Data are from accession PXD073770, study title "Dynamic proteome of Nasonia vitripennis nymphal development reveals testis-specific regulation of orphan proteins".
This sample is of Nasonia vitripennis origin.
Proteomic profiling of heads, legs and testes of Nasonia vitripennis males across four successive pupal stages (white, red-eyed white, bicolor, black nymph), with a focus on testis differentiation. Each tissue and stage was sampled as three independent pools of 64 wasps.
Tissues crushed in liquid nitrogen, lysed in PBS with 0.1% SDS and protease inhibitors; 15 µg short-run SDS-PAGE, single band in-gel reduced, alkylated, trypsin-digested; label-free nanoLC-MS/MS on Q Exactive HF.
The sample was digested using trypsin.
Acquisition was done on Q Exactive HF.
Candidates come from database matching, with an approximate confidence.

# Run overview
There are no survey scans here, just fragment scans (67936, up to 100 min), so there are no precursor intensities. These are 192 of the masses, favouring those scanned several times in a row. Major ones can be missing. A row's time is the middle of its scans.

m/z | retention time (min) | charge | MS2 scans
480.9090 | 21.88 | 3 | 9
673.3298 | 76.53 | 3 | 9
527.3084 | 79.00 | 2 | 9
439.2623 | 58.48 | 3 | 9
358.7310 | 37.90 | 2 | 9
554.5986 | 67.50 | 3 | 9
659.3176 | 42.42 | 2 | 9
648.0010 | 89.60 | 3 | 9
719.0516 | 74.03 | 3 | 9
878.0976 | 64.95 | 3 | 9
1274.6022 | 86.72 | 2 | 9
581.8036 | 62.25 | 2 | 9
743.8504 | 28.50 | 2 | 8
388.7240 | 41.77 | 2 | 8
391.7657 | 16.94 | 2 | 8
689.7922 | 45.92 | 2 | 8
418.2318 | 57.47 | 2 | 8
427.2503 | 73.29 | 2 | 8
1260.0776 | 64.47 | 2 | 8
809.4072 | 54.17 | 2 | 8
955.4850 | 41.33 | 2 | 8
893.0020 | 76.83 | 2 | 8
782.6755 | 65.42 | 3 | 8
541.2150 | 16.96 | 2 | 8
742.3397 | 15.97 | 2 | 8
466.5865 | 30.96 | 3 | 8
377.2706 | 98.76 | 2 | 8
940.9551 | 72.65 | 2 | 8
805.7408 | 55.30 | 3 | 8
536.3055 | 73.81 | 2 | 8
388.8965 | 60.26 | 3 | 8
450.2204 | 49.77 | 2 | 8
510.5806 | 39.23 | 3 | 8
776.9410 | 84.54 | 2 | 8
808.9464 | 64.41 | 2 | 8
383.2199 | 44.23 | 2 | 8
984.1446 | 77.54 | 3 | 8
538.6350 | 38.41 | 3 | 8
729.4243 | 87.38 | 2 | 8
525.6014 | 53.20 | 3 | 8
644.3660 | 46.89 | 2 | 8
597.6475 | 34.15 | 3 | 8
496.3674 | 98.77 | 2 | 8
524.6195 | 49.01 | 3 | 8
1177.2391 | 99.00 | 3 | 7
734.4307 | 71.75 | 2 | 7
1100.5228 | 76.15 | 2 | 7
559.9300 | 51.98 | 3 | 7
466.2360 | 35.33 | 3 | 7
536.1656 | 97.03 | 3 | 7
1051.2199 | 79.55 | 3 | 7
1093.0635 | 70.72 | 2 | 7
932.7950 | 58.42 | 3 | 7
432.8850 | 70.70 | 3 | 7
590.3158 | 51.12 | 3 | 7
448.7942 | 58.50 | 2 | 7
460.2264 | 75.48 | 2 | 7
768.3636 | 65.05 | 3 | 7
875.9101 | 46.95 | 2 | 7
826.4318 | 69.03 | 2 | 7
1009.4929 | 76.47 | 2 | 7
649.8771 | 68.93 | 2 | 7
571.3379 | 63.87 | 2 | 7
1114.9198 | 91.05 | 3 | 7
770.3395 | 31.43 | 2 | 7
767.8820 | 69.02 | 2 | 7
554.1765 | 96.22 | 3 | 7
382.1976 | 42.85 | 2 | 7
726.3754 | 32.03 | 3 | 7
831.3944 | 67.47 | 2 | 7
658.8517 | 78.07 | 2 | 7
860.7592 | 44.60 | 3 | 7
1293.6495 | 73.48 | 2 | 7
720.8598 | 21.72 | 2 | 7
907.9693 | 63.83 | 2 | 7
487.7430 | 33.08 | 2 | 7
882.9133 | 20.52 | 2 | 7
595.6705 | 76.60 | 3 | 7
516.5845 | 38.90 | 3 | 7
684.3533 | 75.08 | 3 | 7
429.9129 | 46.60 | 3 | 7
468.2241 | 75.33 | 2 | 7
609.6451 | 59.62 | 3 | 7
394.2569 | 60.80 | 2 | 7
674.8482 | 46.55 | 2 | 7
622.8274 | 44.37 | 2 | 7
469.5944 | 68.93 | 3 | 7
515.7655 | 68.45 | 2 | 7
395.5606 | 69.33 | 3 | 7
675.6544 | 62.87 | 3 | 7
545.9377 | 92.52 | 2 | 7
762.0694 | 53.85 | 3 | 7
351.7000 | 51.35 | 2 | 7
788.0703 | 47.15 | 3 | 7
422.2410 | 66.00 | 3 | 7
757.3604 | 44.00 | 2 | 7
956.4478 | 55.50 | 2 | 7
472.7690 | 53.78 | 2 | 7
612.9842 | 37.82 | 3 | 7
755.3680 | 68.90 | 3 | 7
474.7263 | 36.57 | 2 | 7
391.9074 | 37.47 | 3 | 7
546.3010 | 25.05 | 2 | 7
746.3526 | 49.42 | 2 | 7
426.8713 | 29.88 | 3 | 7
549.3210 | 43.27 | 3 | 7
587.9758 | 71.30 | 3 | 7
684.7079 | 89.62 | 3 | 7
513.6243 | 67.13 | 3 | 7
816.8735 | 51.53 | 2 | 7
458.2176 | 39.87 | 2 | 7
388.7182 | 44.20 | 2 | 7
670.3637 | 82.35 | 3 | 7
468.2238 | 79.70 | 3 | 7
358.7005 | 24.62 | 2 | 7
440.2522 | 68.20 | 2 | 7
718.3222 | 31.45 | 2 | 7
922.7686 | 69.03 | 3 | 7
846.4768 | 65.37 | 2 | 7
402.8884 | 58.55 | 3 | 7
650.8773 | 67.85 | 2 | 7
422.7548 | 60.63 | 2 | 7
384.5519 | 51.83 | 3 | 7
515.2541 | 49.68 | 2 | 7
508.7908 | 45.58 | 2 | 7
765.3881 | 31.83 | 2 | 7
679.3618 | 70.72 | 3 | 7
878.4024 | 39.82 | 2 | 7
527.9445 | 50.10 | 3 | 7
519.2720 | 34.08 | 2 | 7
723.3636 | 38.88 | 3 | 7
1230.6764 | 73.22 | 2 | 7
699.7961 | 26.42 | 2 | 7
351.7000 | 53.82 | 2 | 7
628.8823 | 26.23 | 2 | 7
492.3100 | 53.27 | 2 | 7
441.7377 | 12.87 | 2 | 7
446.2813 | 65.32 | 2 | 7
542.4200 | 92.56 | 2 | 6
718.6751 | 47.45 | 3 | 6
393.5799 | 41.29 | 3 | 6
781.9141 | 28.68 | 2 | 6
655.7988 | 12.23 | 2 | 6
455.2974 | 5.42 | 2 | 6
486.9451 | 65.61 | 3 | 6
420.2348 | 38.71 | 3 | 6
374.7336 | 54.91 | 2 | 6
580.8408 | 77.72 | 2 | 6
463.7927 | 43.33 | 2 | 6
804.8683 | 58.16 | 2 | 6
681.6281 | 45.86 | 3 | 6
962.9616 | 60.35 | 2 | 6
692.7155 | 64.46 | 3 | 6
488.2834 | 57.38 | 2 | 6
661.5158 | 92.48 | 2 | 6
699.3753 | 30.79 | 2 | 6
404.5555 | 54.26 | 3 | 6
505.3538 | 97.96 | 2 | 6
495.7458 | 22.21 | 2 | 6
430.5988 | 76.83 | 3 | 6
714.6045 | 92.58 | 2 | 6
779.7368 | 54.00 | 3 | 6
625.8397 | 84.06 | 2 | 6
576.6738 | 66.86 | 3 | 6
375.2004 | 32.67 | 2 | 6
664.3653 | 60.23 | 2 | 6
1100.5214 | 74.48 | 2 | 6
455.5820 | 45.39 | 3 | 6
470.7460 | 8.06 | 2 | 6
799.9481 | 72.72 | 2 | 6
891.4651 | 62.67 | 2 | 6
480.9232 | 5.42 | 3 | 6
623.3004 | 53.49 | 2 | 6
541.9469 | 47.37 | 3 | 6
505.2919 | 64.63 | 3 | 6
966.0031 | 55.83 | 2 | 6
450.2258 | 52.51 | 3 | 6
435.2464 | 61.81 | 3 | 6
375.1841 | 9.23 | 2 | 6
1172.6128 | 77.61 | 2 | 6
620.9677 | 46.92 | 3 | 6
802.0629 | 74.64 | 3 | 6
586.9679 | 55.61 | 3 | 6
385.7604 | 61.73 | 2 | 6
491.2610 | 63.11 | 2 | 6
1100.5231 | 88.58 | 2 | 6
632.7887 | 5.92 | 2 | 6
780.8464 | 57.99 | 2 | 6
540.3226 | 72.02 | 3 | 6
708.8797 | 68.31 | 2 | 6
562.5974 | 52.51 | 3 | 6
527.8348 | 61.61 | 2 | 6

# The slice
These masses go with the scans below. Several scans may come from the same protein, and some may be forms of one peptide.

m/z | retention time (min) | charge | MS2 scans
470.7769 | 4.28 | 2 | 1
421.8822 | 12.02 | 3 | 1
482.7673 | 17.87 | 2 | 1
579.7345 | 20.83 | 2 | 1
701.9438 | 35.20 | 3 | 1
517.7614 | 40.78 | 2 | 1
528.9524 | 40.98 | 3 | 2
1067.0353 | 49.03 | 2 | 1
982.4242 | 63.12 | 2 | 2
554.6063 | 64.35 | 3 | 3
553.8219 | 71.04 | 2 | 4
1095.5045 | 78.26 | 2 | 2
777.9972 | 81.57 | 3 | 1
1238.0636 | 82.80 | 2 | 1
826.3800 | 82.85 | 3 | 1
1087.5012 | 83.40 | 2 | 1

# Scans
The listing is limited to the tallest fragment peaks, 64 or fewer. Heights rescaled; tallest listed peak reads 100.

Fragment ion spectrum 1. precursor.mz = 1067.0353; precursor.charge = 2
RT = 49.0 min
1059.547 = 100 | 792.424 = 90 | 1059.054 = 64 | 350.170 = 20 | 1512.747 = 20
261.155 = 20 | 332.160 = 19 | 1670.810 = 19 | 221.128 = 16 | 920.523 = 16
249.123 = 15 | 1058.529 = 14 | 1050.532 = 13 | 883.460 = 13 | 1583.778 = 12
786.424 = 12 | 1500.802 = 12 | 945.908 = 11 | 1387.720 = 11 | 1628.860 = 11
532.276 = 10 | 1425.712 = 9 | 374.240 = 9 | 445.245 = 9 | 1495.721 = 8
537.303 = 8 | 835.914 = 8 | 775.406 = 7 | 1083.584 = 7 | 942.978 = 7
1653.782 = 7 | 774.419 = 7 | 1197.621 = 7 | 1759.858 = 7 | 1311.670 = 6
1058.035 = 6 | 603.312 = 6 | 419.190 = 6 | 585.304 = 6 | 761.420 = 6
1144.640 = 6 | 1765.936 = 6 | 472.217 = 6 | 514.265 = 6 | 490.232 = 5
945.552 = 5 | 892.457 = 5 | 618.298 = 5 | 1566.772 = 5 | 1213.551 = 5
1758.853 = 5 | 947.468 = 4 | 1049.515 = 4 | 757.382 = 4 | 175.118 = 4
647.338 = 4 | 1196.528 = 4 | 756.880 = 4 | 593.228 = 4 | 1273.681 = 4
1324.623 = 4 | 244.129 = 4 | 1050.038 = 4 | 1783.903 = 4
What each peak is: 261.155 y2, 374.240 y3, 537.303 y4, 792.424 y7, 920.523 y8, 1083.584 y9, 1197.621 y10, 1311.670 y11, 1425.712 y12, 1512.747 y13, 756.880 y13(2+), 1583.778 y14, 1670.810 y15, 835.914 y15(2+), 1783.903 y16, 892.457 y16(2+), 942.978 y17(2+), 249.123 b2, 350.170 b3, 1213.551 b11, 1495.721 b14, 244.129 y2-NH3, 774.419 y7-H2O, 775.406 y7-NH3, 647.338 y11-H2O(2+), 1566.772 y14-NH3, 1653.782 y15-NH3, 883.460 y16-H2O(2+), 332.160 b3-H2O, 445.245 b4-H2O, 532.276 b5-H2O, 603.312 b6-H2O, 1196.528 b11-NH3, 1324.623 b12-NH3, 221.128 a2, 1058.035 precursor-H2O(2+), 1058.529 precursor-NH3(2+), 419.190 int PGTY, 757.382 y13(2+) isotope
Suggested sequence: TFTLSASNNNYKPGTYINK - very high
Source protein: chitinase (100117528, A0A7M7H4J2)

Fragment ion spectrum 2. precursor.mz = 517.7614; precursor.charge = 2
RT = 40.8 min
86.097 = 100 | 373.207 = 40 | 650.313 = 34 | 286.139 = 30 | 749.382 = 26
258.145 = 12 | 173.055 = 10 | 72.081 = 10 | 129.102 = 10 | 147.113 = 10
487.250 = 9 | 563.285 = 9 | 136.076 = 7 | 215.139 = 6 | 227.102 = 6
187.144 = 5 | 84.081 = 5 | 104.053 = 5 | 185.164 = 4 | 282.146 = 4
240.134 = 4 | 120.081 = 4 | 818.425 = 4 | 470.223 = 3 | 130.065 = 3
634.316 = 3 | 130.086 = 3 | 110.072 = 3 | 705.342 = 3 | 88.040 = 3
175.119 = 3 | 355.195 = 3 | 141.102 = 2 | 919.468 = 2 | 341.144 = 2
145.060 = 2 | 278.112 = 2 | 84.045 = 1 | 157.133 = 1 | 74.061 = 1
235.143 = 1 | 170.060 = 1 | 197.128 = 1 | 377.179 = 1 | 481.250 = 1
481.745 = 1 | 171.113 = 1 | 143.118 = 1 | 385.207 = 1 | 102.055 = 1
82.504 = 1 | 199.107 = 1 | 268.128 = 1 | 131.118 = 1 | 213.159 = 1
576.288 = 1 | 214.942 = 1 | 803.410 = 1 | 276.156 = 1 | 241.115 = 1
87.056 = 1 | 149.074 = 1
What each peak is: 147.113 y1, 276.156 y2, 373.207 y3, 487.250 y4, 650.313 y5, 749.382 y6, 173.055 b2, 286.139 b3, 385.207 b4, 129.102 y1-H2O, 130.086 y1-NH3, 355.195 y3-H2O, 470.223 y4-NH3, 268.128 b3-H2O, 88.040 a1, 145.060 a2, 258.145 a3, 143.118 int GL-CO, 171.113 int GL, 185.164 int LV-CO, 199.107 int PE-CO, 213.159 int LV, 227.102 int PE, 278.112 int YN, 341.144 int NPE, 377.179 int VYN, 72.081 imm(V), 84.045 imm(E-H2O), 84.081 imm(K-NH3), 86.097 imm(L/I), 87.056 imm(N), 102.055 imm(E), 136.076 imm(Y)
Suggested sequence: DGLVYNPEK - very high
Source protein: chitinase (100117528, A0A7M7H4J2)

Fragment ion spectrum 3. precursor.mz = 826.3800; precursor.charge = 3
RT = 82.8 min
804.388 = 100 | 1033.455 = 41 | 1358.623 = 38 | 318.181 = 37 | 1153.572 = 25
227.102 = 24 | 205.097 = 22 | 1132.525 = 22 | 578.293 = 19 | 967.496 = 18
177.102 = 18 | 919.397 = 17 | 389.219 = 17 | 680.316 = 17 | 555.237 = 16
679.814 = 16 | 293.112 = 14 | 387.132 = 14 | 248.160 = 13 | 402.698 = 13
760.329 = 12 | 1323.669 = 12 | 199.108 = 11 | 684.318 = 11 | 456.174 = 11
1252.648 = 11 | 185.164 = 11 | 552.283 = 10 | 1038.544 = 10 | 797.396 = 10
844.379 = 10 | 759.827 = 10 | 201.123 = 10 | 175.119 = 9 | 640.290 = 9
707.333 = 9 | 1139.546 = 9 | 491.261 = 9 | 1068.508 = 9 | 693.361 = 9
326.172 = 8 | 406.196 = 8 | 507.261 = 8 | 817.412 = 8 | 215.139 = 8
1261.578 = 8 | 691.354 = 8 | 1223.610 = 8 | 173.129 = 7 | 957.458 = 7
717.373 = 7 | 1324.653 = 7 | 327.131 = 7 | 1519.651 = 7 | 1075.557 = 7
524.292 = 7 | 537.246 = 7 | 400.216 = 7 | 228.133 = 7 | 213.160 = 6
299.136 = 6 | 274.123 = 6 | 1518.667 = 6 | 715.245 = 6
What each peak is: 248.160 y2, 491.261 y4, 578.293 y5, 707.333 y6, 804.388 y7, 402.698 y7(2+), 1033.455 y9, 1132.525 y10, 1261.578 y11, 1358.623 y12, 679.814 y12(2+), 1518.667 y13, 759.827 y13(2+), 205.097 b2, 318.181 b3, 389.219 b4, 552.283 b5, 844.379 b7, 177.102 a2, 199.108 int PE-CO, 227.102 int PE, 274.123 int IC(+57.02), 293.112 int YE, 326.172 int PEV, 327.131 int YY, 387.132 int C(+57.02)PE, 406.196 int YEI, 456.174 int YYE, 555.237 int PEVND, 680.316 y12(2+) isotope, 760.329 y13(2+) isotope
Suggested sequence: GFLAYYEIC(+57.02)PEVNDPESGWTK selected as M+2 - very high
Source protein: chitinase (100117528, A0A7M7H4J2)

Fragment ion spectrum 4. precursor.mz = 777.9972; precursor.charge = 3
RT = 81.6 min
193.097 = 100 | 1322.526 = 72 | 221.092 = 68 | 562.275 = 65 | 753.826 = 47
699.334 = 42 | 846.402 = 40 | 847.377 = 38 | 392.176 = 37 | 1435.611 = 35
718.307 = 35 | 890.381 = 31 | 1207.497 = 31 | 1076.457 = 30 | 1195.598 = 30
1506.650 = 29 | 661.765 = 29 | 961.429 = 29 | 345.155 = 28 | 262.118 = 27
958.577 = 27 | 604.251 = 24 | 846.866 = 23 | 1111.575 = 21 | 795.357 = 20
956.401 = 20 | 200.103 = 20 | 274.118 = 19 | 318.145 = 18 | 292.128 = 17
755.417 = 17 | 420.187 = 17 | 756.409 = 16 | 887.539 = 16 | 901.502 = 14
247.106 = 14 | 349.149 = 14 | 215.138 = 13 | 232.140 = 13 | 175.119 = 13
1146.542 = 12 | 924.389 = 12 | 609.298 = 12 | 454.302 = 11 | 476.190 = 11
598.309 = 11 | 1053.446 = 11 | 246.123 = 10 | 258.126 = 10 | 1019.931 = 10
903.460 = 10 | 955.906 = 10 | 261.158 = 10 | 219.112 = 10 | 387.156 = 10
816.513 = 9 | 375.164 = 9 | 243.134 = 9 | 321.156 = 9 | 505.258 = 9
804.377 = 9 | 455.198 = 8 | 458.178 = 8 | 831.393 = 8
What each peak is: 175.119 y1, 232.140 y2, 505.258 y4, 562.275 y5, 699.334 y6, 846.402 y7, 961.429 y8, 1076.457 y9, 1207.497 y10, 604.251 y10(2+), 1322.526 y11, 661.765 y11(2+), 1435.611 y12, 718.307 y12(2+), 1506.650 y13, 753.826 y13(2+), 846.866 y14(2+), 890.381 y15(2+), 955.906 y16(2+), 1019.931 y18(2+), 221.092 b2, 292.128 b3, 349.149 b4, 420.187 b5, 274.118 b3-H2O, 193.097 a2, 321.156 a4, 200.103 int AGA, 258.126 int WA, 345.155 int SWA, 956.401 y16(2+) isotope
Suggested sequence: GYAGAMSWAIDMDDFHGIC(+57.02)GR selected as M+2 - very high
Source protein: chitinase (100117528, A0A7M7H4J2)

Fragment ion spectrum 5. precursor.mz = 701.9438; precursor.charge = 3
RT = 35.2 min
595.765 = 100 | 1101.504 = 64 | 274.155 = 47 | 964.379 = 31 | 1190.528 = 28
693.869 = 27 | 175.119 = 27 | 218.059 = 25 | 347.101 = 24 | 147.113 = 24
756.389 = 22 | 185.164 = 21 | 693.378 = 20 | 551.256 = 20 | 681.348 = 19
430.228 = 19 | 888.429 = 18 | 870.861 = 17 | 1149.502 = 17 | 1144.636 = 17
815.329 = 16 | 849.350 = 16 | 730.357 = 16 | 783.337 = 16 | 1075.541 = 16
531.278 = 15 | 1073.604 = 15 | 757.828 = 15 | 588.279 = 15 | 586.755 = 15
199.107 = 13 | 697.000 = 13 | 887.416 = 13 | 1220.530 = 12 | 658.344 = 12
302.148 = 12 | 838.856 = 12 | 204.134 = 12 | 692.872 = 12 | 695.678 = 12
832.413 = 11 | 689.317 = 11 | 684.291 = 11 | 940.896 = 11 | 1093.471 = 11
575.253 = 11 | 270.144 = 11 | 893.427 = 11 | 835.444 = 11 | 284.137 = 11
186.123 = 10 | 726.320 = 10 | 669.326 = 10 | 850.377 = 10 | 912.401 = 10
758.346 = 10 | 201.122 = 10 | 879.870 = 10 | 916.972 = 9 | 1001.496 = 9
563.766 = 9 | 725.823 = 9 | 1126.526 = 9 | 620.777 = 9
What each peak is: 175.119 y1, 588.279 y4, 689.317 y5, 849.350 y6, 964.379 y7, 1149.502 y9, 575.253 y9(2+), 1220.530 y10, 684.291 y11(2+), 757.828 y12(2+), 815.329 y13(2+), 218.059 b2, 347.101 b3, 725.823 y12-CH4SO(2+), 783.337 y13-CH4SO(2+), 870.861 y14-NH3(2+), 726.320 y12-CH4SO(2+) isotope
Suggested sequence: C(+57.02)GEQDFM(+15.99)AGKDC(+57.02)TSYYR - very high
Source protein: chitinase (100117528, A0A7M7H4J2)

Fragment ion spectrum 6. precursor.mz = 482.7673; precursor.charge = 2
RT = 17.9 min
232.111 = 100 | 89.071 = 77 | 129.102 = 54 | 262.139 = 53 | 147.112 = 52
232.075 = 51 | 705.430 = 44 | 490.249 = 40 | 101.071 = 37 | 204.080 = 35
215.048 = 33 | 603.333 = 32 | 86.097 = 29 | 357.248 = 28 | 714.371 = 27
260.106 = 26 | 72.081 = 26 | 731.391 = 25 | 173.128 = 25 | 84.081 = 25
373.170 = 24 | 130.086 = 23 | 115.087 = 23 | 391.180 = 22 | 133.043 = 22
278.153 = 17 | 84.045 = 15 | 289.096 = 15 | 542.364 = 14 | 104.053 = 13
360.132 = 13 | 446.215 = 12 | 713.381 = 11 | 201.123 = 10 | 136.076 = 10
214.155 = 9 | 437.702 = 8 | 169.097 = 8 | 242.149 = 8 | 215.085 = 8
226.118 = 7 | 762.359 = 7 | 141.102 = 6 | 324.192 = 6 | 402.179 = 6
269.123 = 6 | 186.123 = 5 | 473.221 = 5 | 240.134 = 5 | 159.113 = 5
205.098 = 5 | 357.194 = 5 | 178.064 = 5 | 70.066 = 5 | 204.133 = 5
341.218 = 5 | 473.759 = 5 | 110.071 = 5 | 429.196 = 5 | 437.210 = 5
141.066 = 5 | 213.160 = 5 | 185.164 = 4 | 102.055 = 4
What each peak is: 147.112 y1, 357.248 y3, 542.364 y5, 705.430 y6, 260.106 b2, 129.102 y1-H2O, 130.086 y1-NH3, 133.043 a1, 232.111 a2, 473.759 precursor-H2O(2+), 70.066 imm(P), 72.081 imm(V), 84.081 imm(K-NH3), 86.097 imm(L/I), 136.076 imm(Y)
Suggested sequence: C(+57.02)VYGKPLK - very high
Source protein: chitinase (100117528, A0A7M7H4J2)
Further peaks fit a co-eluting peptide: AC(+57.02)QIVEDK, 2+, precursor 481.73. Ions: 232.075 b2, 262.139 y2, 360.132 b3, 391.180 y3, 490.249 y4, 603.333 y5, 731.391 y6

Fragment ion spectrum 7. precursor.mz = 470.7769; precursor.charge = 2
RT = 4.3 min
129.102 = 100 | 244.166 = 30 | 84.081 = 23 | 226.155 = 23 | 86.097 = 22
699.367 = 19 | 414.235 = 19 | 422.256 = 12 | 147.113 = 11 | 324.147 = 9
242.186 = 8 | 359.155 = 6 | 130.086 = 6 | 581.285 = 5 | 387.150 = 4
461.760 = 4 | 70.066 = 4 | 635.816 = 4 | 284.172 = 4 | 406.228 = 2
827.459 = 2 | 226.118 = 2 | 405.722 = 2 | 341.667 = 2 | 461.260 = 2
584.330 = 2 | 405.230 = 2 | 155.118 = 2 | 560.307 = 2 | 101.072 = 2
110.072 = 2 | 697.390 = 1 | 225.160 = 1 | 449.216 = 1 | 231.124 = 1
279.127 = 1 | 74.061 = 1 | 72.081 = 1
What each peak is: 147.113 y1, 244.166 y2, 584.330 y5, 699.367 y6, 827.459 y7, 414.235 y7(2+), 242.186 b2, 697.390 b6, 129.102 y1-H2O, 130.086 y1-NH3, 226.155 y2-H2O, 405.230 y7-H2O(2+), 405.722 y7-NH3(2+), 225.160 b2-NH3, 359.155 int KDD, 70.066 imm(P), 84.081 imm(K-NH3), 86.097 imm(L/I)
Suggested sequence: IKDDPKPK - very high
Source protein: Phosducin domain-containing protein (100116874, A0A7M7IRS8)

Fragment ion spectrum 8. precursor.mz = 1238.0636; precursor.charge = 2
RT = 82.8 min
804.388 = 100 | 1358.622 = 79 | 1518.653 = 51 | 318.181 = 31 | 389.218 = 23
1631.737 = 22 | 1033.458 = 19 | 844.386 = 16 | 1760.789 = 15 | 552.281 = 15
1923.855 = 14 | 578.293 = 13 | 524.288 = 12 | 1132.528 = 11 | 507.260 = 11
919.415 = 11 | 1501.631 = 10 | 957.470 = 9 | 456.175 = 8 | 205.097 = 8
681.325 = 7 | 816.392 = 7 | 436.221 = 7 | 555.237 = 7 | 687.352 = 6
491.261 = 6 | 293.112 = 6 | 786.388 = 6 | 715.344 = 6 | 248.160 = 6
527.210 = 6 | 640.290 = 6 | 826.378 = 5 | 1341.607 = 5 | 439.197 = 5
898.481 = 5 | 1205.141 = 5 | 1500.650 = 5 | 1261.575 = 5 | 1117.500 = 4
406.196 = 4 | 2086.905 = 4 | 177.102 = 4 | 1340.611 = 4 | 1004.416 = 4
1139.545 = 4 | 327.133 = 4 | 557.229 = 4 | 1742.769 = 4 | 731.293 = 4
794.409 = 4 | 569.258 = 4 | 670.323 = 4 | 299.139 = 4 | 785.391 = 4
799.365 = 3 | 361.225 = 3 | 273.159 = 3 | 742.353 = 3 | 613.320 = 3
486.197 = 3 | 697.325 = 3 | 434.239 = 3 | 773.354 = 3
What each peak is: 248.160 y2, 434.239 y3, 491.261 y4, 578.293 y5, 804.388 y7, 919.415 y8, 1033.458 y9, 1132.528 y10, 1261.575 y11, 1358.622 y12, 1518.653 y13, 1631.737 y14, 1760.789 y15, 1923.855 y16, 2086.905 y17, 205.097 b2, 318.181 b3, 389.218 b4, 552.281 b5, 715.344 b6, 844.386 b7, 957.470 b8, 1117.500 b9, 1340.611 y12-H2O, 1500.650 y13-H2O, 1501.631 y13-NH3, 1742.769 y15-H2O, 826.378 b7-H2O, 177.102 a2, 361.225 a4, 524.288 a5, 687.352 a6, 816.392 a7, 293.112 int YE, 299.139 int YY-CO, 327.133 int YY, 406.196 int YEI, 456.175 int YYE, 527.210 int AYYE, 555.237 int PEVND, 569.258 int YYEI, 1341.607 y12-H2O isotope
Suggested sequence: GFLAYYEIC(+57.02)PEVNDPESGWTK - very high
Source protein: chitinase (100117528, A0A7M7H4J2)

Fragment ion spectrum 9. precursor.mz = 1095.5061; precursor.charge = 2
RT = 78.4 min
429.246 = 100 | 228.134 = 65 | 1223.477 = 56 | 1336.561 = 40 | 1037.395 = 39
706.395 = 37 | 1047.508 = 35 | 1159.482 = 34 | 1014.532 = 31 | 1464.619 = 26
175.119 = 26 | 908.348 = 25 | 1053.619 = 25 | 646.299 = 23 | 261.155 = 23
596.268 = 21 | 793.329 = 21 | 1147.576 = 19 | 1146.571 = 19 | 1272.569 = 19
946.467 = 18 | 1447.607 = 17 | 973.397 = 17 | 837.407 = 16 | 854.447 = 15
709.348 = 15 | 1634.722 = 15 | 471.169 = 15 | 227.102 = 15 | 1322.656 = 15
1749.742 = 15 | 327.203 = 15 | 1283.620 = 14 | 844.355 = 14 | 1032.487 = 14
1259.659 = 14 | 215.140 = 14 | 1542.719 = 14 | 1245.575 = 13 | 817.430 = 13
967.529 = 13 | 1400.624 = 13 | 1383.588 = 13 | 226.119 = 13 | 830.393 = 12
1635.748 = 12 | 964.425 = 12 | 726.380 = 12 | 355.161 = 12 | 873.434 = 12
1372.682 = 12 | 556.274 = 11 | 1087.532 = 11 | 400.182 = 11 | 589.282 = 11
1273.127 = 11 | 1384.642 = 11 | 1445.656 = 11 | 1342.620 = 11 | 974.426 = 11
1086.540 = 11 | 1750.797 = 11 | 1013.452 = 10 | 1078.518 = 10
What each peak is: 261.155 y2, 429.246 y4, 589.282 y5, 646.299 y6, 793.329 y7, 908.348 y8, 1037.395 y9, 1223.477 y10, 1336.561 y11, 1464.619 y12, 1634.722 y14, 1749.742 y15, 228.134 b2, 327.203 b3, 556.274 b5, 726.380 b7, 854.447 b8, 967.529 b9, 844.355 y8-CH4SO, 973.397 y9-CH4SO, 1159.482 y10-CH4SO, 1272.569 y11-CH4SO, 1400.624 y12-CH4SO, 1447.607 y12-NH3, 596.268 b6-NH3, 709.348 b7-NH3, 837.407 b8-NH3, 400.182 int NDGL
Suggested sequence: LNVNDGLQLWEDM(+15.99)GC(+57.02)PANK - very high
Source protein: chitinase (100117528, A0A7M7H4J2)

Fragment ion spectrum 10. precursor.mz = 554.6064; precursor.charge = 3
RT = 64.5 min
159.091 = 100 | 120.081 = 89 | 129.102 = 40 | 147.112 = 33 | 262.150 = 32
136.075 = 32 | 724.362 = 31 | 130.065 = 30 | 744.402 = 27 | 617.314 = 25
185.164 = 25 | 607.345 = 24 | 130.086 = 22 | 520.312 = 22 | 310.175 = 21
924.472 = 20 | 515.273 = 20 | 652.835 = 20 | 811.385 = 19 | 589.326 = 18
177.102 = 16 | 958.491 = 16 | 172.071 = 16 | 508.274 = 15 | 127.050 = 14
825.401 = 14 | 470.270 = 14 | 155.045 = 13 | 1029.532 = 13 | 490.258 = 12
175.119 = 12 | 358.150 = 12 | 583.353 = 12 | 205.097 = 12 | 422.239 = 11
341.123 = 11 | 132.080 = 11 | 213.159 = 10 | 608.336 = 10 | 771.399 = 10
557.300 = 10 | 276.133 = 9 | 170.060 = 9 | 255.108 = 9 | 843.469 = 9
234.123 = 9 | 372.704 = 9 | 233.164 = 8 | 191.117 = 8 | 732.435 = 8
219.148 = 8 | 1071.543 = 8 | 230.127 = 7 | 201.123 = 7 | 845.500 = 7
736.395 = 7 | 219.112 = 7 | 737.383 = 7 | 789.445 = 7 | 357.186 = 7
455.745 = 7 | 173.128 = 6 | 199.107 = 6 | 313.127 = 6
What each peak is: 147.112 y1, 310.175 y2, 520.312 y4, 607.345 y5, 744.402 y6, 372.704 y6(2+), 843.469 y7, 422.239 y7(2+), 958.491 y8, 1029.532 y9, 515.273 y9(2+), 617.314 y11(2+), 652.835 y12(2+), 172.071 b2, 358.150 b3, 129.102 y1-H2O, 130.086 y1-NH3, 155.045 b2-NH3, 341.123 b3-NH3, 177.102 int GF-CO, 191.117 int FA-CO, 205.097 int GF, 219.112 int FA, 276.133 int AGF, 120.081 imm(F), 136.075 imm(Y), 159.091 imm(W)
Suggested sequence: GNWAGFADVHSPLYK - very high
Source protein: chitinase (100117528, A0A7M7H4J2)
Further peaks fit a co-eluting peptide: IVPRDDDIFVLDSR, 3+, precursor 553.96. Ions: 175.119 y1, 213.159 b2, 262.150 y2, 490.258 y4, 589.326 y5, 736.395 y6, 924.472 b8, 1071.543 b9

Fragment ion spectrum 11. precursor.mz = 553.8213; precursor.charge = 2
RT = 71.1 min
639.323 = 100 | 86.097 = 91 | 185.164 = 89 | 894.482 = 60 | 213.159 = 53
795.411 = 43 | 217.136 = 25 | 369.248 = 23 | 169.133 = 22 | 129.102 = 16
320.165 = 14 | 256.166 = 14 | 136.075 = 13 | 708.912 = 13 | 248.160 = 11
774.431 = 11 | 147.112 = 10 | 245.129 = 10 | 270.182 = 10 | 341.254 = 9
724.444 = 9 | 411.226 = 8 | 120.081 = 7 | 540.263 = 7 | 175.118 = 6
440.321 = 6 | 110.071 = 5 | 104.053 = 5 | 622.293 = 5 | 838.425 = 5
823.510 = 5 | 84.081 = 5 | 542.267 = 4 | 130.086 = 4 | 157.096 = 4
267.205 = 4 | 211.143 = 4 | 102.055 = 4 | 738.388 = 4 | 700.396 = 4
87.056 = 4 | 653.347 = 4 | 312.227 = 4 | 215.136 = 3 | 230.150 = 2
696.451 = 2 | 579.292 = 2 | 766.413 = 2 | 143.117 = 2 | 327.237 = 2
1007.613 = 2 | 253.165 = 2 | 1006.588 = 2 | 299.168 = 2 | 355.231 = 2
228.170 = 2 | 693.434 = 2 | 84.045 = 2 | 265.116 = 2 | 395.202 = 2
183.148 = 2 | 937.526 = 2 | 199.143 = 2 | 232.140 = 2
What each peak is: 175.118 y1, 232.140 y2, 395.202 y3, 542.267 y4, 639.323 y5, 320.165 y5(2+), 738.388 y6, 795.411 y7, 894.482 y8, 213.159 b2, 312.227 b3, 369.248 b4, 622.293 y5-NH3, 185.164 a2, 341.254 a4, 129.102 int VG-CO, 157.096 int VG, 199.143 int VV, 245.129 int PF, 256.166 int VVG, 355.231 int VVGV, 86.097 imm(L/I), 120.081 imm(F), 136.075 imm(Y)
Suggested sequence: LVVGVPFYGR - very high
Source protein: chitinase (100117528, A0A7M7H4J2)

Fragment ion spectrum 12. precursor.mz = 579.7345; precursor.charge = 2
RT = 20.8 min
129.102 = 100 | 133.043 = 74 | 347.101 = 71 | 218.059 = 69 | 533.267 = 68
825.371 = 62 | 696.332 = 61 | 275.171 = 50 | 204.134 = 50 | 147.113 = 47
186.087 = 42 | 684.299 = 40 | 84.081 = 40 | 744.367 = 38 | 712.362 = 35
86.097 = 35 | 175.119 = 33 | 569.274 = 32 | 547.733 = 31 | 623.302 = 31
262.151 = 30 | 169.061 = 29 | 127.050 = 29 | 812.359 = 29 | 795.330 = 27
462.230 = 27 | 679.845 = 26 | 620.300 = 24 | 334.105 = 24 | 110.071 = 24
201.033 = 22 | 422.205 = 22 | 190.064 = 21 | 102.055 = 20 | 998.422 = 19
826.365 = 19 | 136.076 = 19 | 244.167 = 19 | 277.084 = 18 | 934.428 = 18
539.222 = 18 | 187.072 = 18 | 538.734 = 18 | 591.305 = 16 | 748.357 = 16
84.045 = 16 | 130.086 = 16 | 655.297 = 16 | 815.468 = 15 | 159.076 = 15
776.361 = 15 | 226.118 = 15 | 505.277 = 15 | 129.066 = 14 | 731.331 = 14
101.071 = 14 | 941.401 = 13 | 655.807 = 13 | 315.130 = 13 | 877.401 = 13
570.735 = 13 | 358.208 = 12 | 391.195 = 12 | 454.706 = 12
Relative to scan 5, the neutral mass is about 945.36 Da lighter. Recurring here: that scan's b2 and b3. Moved by the same mass: scan 5's y10 to 275.171 (y3 here).
What each peak is: 147.113 y1, 204.134 y2, 275.171 y3, 422.205 y4, 569.274 y5, 684.299 y6, 812.359 y7, 941.401 y8, 998.422 y9, 218.059 b2, 347.101 b3, 129.102 y1-H2O, 130.086 y1-NH3, 358.208 y4-CH4SO, 505.277 y5-CH4SO, 620.300 y6-CH4SO, 748.357 y7-CH4SO, 795.330 y7-NH3, 877.401 y8-CH4SO, 934.428 y9-CH4SO, 133.043 a1, 190.064 a2, 547.733 precursor-CH4SO(2+), 315.130 int GEQ, 84.045 imm(E-H2O), 84.081 imm(K-NH3), 101.071 imm(Q), 102.055 imm(E)
Suggested sequence: C(+57.02)GEQDFM(+15.99)AGK - high
Source protein: chitinase (100117528, A0A7M7H4J2)
Further peaks fit a co-eluting peptide: DAM(+15.99)EYAAESR, 2+, precursor 579.74. Ions: 175.119 y1, 187.072 b2, 262.151 y2, 334.105 b3, 391.195 y3, 462.230 y4, 533.267 y5, 696.332 y6, 825.371 y7

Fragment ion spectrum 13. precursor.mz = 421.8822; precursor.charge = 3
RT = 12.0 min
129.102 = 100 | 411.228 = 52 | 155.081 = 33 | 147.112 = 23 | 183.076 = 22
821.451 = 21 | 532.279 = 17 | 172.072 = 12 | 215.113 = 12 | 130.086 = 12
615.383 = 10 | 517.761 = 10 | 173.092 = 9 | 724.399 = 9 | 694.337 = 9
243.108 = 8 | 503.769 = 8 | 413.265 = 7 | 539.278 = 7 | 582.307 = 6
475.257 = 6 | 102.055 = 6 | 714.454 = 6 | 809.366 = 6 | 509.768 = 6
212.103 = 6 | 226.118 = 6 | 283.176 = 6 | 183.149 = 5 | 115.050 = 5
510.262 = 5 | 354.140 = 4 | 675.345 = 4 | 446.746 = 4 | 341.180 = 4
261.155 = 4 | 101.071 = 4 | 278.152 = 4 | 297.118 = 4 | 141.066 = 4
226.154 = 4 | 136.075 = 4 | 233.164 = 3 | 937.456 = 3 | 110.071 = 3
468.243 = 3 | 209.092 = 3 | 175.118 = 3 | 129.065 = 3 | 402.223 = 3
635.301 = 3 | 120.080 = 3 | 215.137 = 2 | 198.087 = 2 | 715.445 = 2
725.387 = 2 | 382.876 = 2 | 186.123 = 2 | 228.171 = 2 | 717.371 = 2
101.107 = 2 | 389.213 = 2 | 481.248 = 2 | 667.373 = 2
What each peak is: 147.112 y1, 539.278 y5, 667.373 y6, 724.399 y7, 821.451 y8, 411.228 y8(2+), 446.746 y9(2+), 475.257 y10(2+), 503.769 y11(2+), 532.279 y12(2+), 129.102 y1-H2O, 130.086 y1-NH3, 402.223 y8-H2O(2+), 183.076 b2-H2O, 297.118 b4-H2O, 354.140 b5-H2O, 102.055 a1, 173.092 a2, 172.072 int GGG, 226.118 int GAP, 243.108 int AGGG, 283.176 int PGK, 101.107 imm(K), 136.075 imm(Y)
Suggested sequence: EAGGGAPGKYTGAK - very high
Source protein: chitinase (100117528, A0A7M7H4J2)
Further peaks fit a co-eluting peptide: VKPKDPESAYK, 3+, precursor 421.23. Ions: 228.171 b2, 468.243 y4, 694.337 y6, 809.366 y7, 937.456 y8

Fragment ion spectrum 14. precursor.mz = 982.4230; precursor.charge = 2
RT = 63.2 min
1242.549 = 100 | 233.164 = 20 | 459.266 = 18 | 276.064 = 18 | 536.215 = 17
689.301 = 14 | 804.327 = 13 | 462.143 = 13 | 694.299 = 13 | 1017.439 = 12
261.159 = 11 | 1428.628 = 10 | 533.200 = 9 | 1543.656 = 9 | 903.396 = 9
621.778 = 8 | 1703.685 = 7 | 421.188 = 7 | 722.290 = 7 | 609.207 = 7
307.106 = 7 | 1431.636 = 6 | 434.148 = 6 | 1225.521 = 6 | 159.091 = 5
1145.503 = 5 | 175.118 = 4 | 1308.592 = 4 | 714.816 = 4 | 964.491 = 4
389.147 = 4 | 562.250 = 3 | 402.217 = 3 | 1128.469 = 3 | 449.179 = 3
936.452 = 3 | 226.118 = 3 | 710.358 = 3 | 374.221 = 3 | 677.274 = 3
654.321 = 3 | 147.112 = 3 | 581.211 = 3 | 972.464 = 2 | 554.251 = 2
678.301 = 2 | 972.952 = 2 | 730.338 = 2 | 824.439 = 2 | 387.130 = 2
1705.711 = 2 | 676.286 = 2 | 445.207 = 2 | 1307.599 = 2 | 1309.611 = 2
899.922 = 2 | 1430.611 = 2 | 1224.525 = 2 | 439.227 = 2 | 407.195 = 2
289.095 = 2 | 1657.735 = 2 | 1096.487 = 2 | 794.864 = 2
What each peak is: 307.106 y2, 533.200 y4, 689.301 y5, 804.327 y6, 903.396 y7, 1017.439 y8, 1145.503 y9, 1242.549 y10, 621.778 y10(2+), 1428.628 y11, 714.816 y11(2+), 1543.656 y12, 1703.685 y13, 261.159 b2, 421.188 b3, 536.215 b4, 722.290 b5, 1431.636 b11, 1657.735 b13, 289.095 y2-H2O, 1128.469 y9-NH3, 1225.521 y10-NH3, 233.164 a2, 694.299 a5, 226.118 int PQ, 276.064 int C(+57.02)D, 387.130 int PEC(+57.02), 389.147 int IC(+57.02)D, 439.227 int PQNV, 462.143 int C(+57.02)DW, 554.251 int PQNVD, 710.358 int PQNVDR, 159.091 imm(W)
Suggested sequence: FIC(+57.02)DWPQNVDRPEC(+57.02)Q - very high
Source protein: chitinase (100117528, A0A7M7H4J2)

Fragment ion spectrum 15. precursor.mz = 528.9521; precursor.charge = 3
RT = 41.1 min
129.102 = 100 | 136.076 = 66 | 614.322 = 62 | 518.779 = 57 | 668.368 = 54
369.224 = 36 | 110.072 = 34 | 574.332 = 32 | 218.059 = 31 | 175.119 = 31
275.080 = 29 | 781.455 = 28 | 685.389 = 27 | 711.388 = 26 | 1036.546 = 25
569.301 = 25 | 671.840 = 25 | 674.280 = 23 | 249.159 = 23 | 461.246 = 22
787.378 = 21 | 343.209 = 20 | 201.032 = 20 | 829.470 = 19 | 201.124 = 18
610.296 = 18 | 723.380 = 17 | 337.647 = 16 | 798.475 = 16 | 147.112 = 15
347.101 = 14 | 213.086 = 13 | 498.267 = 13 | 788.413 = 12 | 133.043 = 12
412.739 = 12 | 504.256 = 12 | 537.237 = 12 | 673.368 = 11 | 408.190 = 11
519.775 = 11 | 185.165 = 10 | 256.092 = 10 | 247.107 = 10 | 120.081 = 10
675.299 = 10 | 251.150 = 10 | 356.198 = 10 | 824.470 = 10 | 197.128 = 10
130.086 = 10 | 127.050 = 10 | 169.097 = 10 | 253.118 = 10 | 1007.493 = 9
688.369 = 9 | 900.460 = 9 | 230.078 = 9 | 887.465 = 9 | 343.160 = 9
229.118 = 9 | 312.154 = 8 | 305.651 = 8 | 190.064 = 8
What each peak is: 147.112 y1, 408.190 y3, 537.237 y4, 674.280 y5, 337.647 y5(2+), 787.378 y6, 900.460 y7, 685.389 b6, 798.475 b7, 129.102 y1-H2O, 130.086 y1-NH3, 610.296 y5-CH4SO, 305.651 y5-CH4SO(2+), 723.380 y6-CH4SO, 498.267 y8-H2O(2+), 668.368 b6-NH3, 781.455 b7-NH3, 343.160 int NDL, 110.072 imm(H)
Suggested sequence: KNDLTLILHENM(+15.99)K - very high
Source protein: chitinase (100117528, A0A7M7H4J2)

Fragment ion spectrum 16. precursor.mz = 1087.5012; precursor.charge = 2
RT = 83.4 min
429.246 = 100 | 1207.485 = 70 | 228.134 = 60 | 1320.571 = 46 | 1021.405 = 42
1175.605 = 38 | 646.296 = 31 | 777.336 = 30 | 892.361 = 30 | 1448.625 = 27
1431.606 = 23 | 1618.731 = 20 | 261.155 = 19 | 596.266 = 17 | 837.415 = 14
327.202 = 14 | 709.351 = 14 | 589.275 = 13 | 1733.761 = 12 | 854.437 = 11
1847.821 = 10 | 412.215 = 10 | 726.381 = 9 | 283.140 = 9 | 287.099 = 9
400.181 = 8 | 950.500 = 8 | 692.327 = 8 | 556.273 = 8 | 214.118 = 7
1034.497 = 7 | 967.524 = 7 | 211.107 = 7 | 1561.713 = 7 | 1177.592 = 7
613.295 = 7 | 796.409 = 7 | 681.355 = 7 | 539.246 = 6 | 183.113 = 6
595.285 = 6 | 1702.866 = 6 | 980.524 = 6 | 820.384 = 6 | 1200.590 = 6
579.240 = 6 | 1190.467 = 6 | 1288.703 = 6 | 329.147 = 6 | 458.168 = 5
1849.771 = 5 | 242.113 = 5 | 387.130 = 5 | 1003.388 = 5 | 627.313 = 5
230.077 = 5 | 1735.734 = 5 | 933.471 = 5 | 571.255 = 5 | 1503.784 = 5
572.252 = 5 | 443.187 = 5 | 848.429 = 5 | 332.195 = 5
Relative to scan 9, the neutral mass is about 16.01 Da lighter. Shared peaks include that scan's b5, b7, b8, b9, y2, y4, y5 and y6. Moved by the same mass: that scan's y7 to 777.336, y9 to 1021.405, y10 to 1207.485, y11 to 1320.571, y12 to 1448.625.
What each peak is: 261.155 y2, 332.195 y3, 429.246 y4, 589.275 y5, 646.296 y6, 777.336 y7, 892.361 y8, 1021.405 y9, 1207.485 y10, 1320.571 y11, 1448.625 y12, 1561.713 y13, 1618.731 y14, 1733.761 y15, 1847.821 y16, 228.134 b2, 327.202 b3, 556.273 b5, 613.295 b6, 726.381 b7, 854.437 b8, 967.524 b9, 412.215 y4-NH3, 572.252 y5-NH3, 1003.388 y9-H2O, 1190.467 y10-NH3, 1431.606 y12-NH3, 211.107 b2-NH3, 539.246 b5-NH3, 595.285 b6-H2O, 596.266 b6-NH3, 709.351 b7-NH3, 837.415 b8-NH3, 950.500 b9-NH3, 214.118 int NV, 230.077 int ND, 283.140 int PAN, 287.099 int NDG, 329.147 int VND, 400.181 int NDGL, 443.187 int NVND
Suggested sequence: LNVNDGLQLWEDMGC(+57.02)PANK - very high
Source protein: chitinase (100117528, A0A7M7H4J2)

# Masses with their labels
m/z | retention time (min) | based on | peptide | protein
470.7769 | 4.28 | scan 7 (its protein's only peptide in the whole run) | IKDDPKPK | Phosducin domain-containing protein (A0A7M7IRS8) (rests on one peptide)
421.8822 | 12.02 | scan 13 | EAGGGAPGKYTGAK | chitinase (A0A7M7H4J2)
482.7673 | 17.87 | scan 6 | C(+57.02)VYGKPLK | chitinase (A0A7M7H4J2)
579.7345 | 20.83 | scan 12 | C(+57.02)GEQDFM(+15.99)AGK | chitinase (A0A7M7H4J2)
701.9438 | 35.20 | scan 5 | C(+57.02)GEQDFM(+15.99)AGKDC(+57.02)TSYYR | chitinase (A0A7M7H4J2)
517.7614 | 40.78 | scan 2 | DGLVYNPEK | chitinase (A0A7M7H4J2)
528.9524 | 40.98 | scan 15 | KNDLTLILHENM(+15.99)K | chitinase (A0A7M7H4J2)
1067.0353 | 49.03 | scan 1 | TFTLSASNNNYKPGTYINK | chitinase (A0A7M7H4J2)
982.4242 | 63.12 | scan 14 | FIC(+57.02)DWPQNVDRPEC(+57.02)Q | chitinase (A0A7M7H4J2)
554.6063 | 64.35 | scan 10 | GNWAGFADVHSPLYK | chitinase (A0A7M7H4J2)
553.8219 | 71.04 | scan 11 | LVVGVPFYGR | chitinase (A0A7M7H4J2)
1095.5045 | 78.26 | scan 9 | LNVNDGLQLWEDM(+15.99)GC(+57.02)PANK | chitinase (A0A7M7H4J2)
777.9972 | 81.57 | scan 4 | GYAGAMSWAIDMDDFHGIC(+57.02)GR selected as M+2 | chitinase (A0A7M7H4J2)
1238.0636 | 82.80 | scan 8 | GFLAYYEIC(+57.02)PEVNDPESGWTK | chitinase (A0A7M7H4J2)
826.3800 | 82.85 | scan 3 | GFLAYYEIC(+57.02)PEVNDPESGWTK selected as M+2 | chitinase (A0A7M7H4J2)
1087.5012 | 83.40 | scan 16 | LNVNDGLQLWEDMGC(+57.02)PANK | chitinase (A0A7M7H4J2)

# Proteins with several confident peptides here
- Scans 1, 2, 3, 4, 5, 6, 8, 9, 10, 11, 12, 13, 14, 15 and 16: 13 peptides of chitinase (100117528, A0A7M7H4J2). These scans cover residues 225-239, 250-332, 369-402, 486-510 and 515-538 of its 538 residues.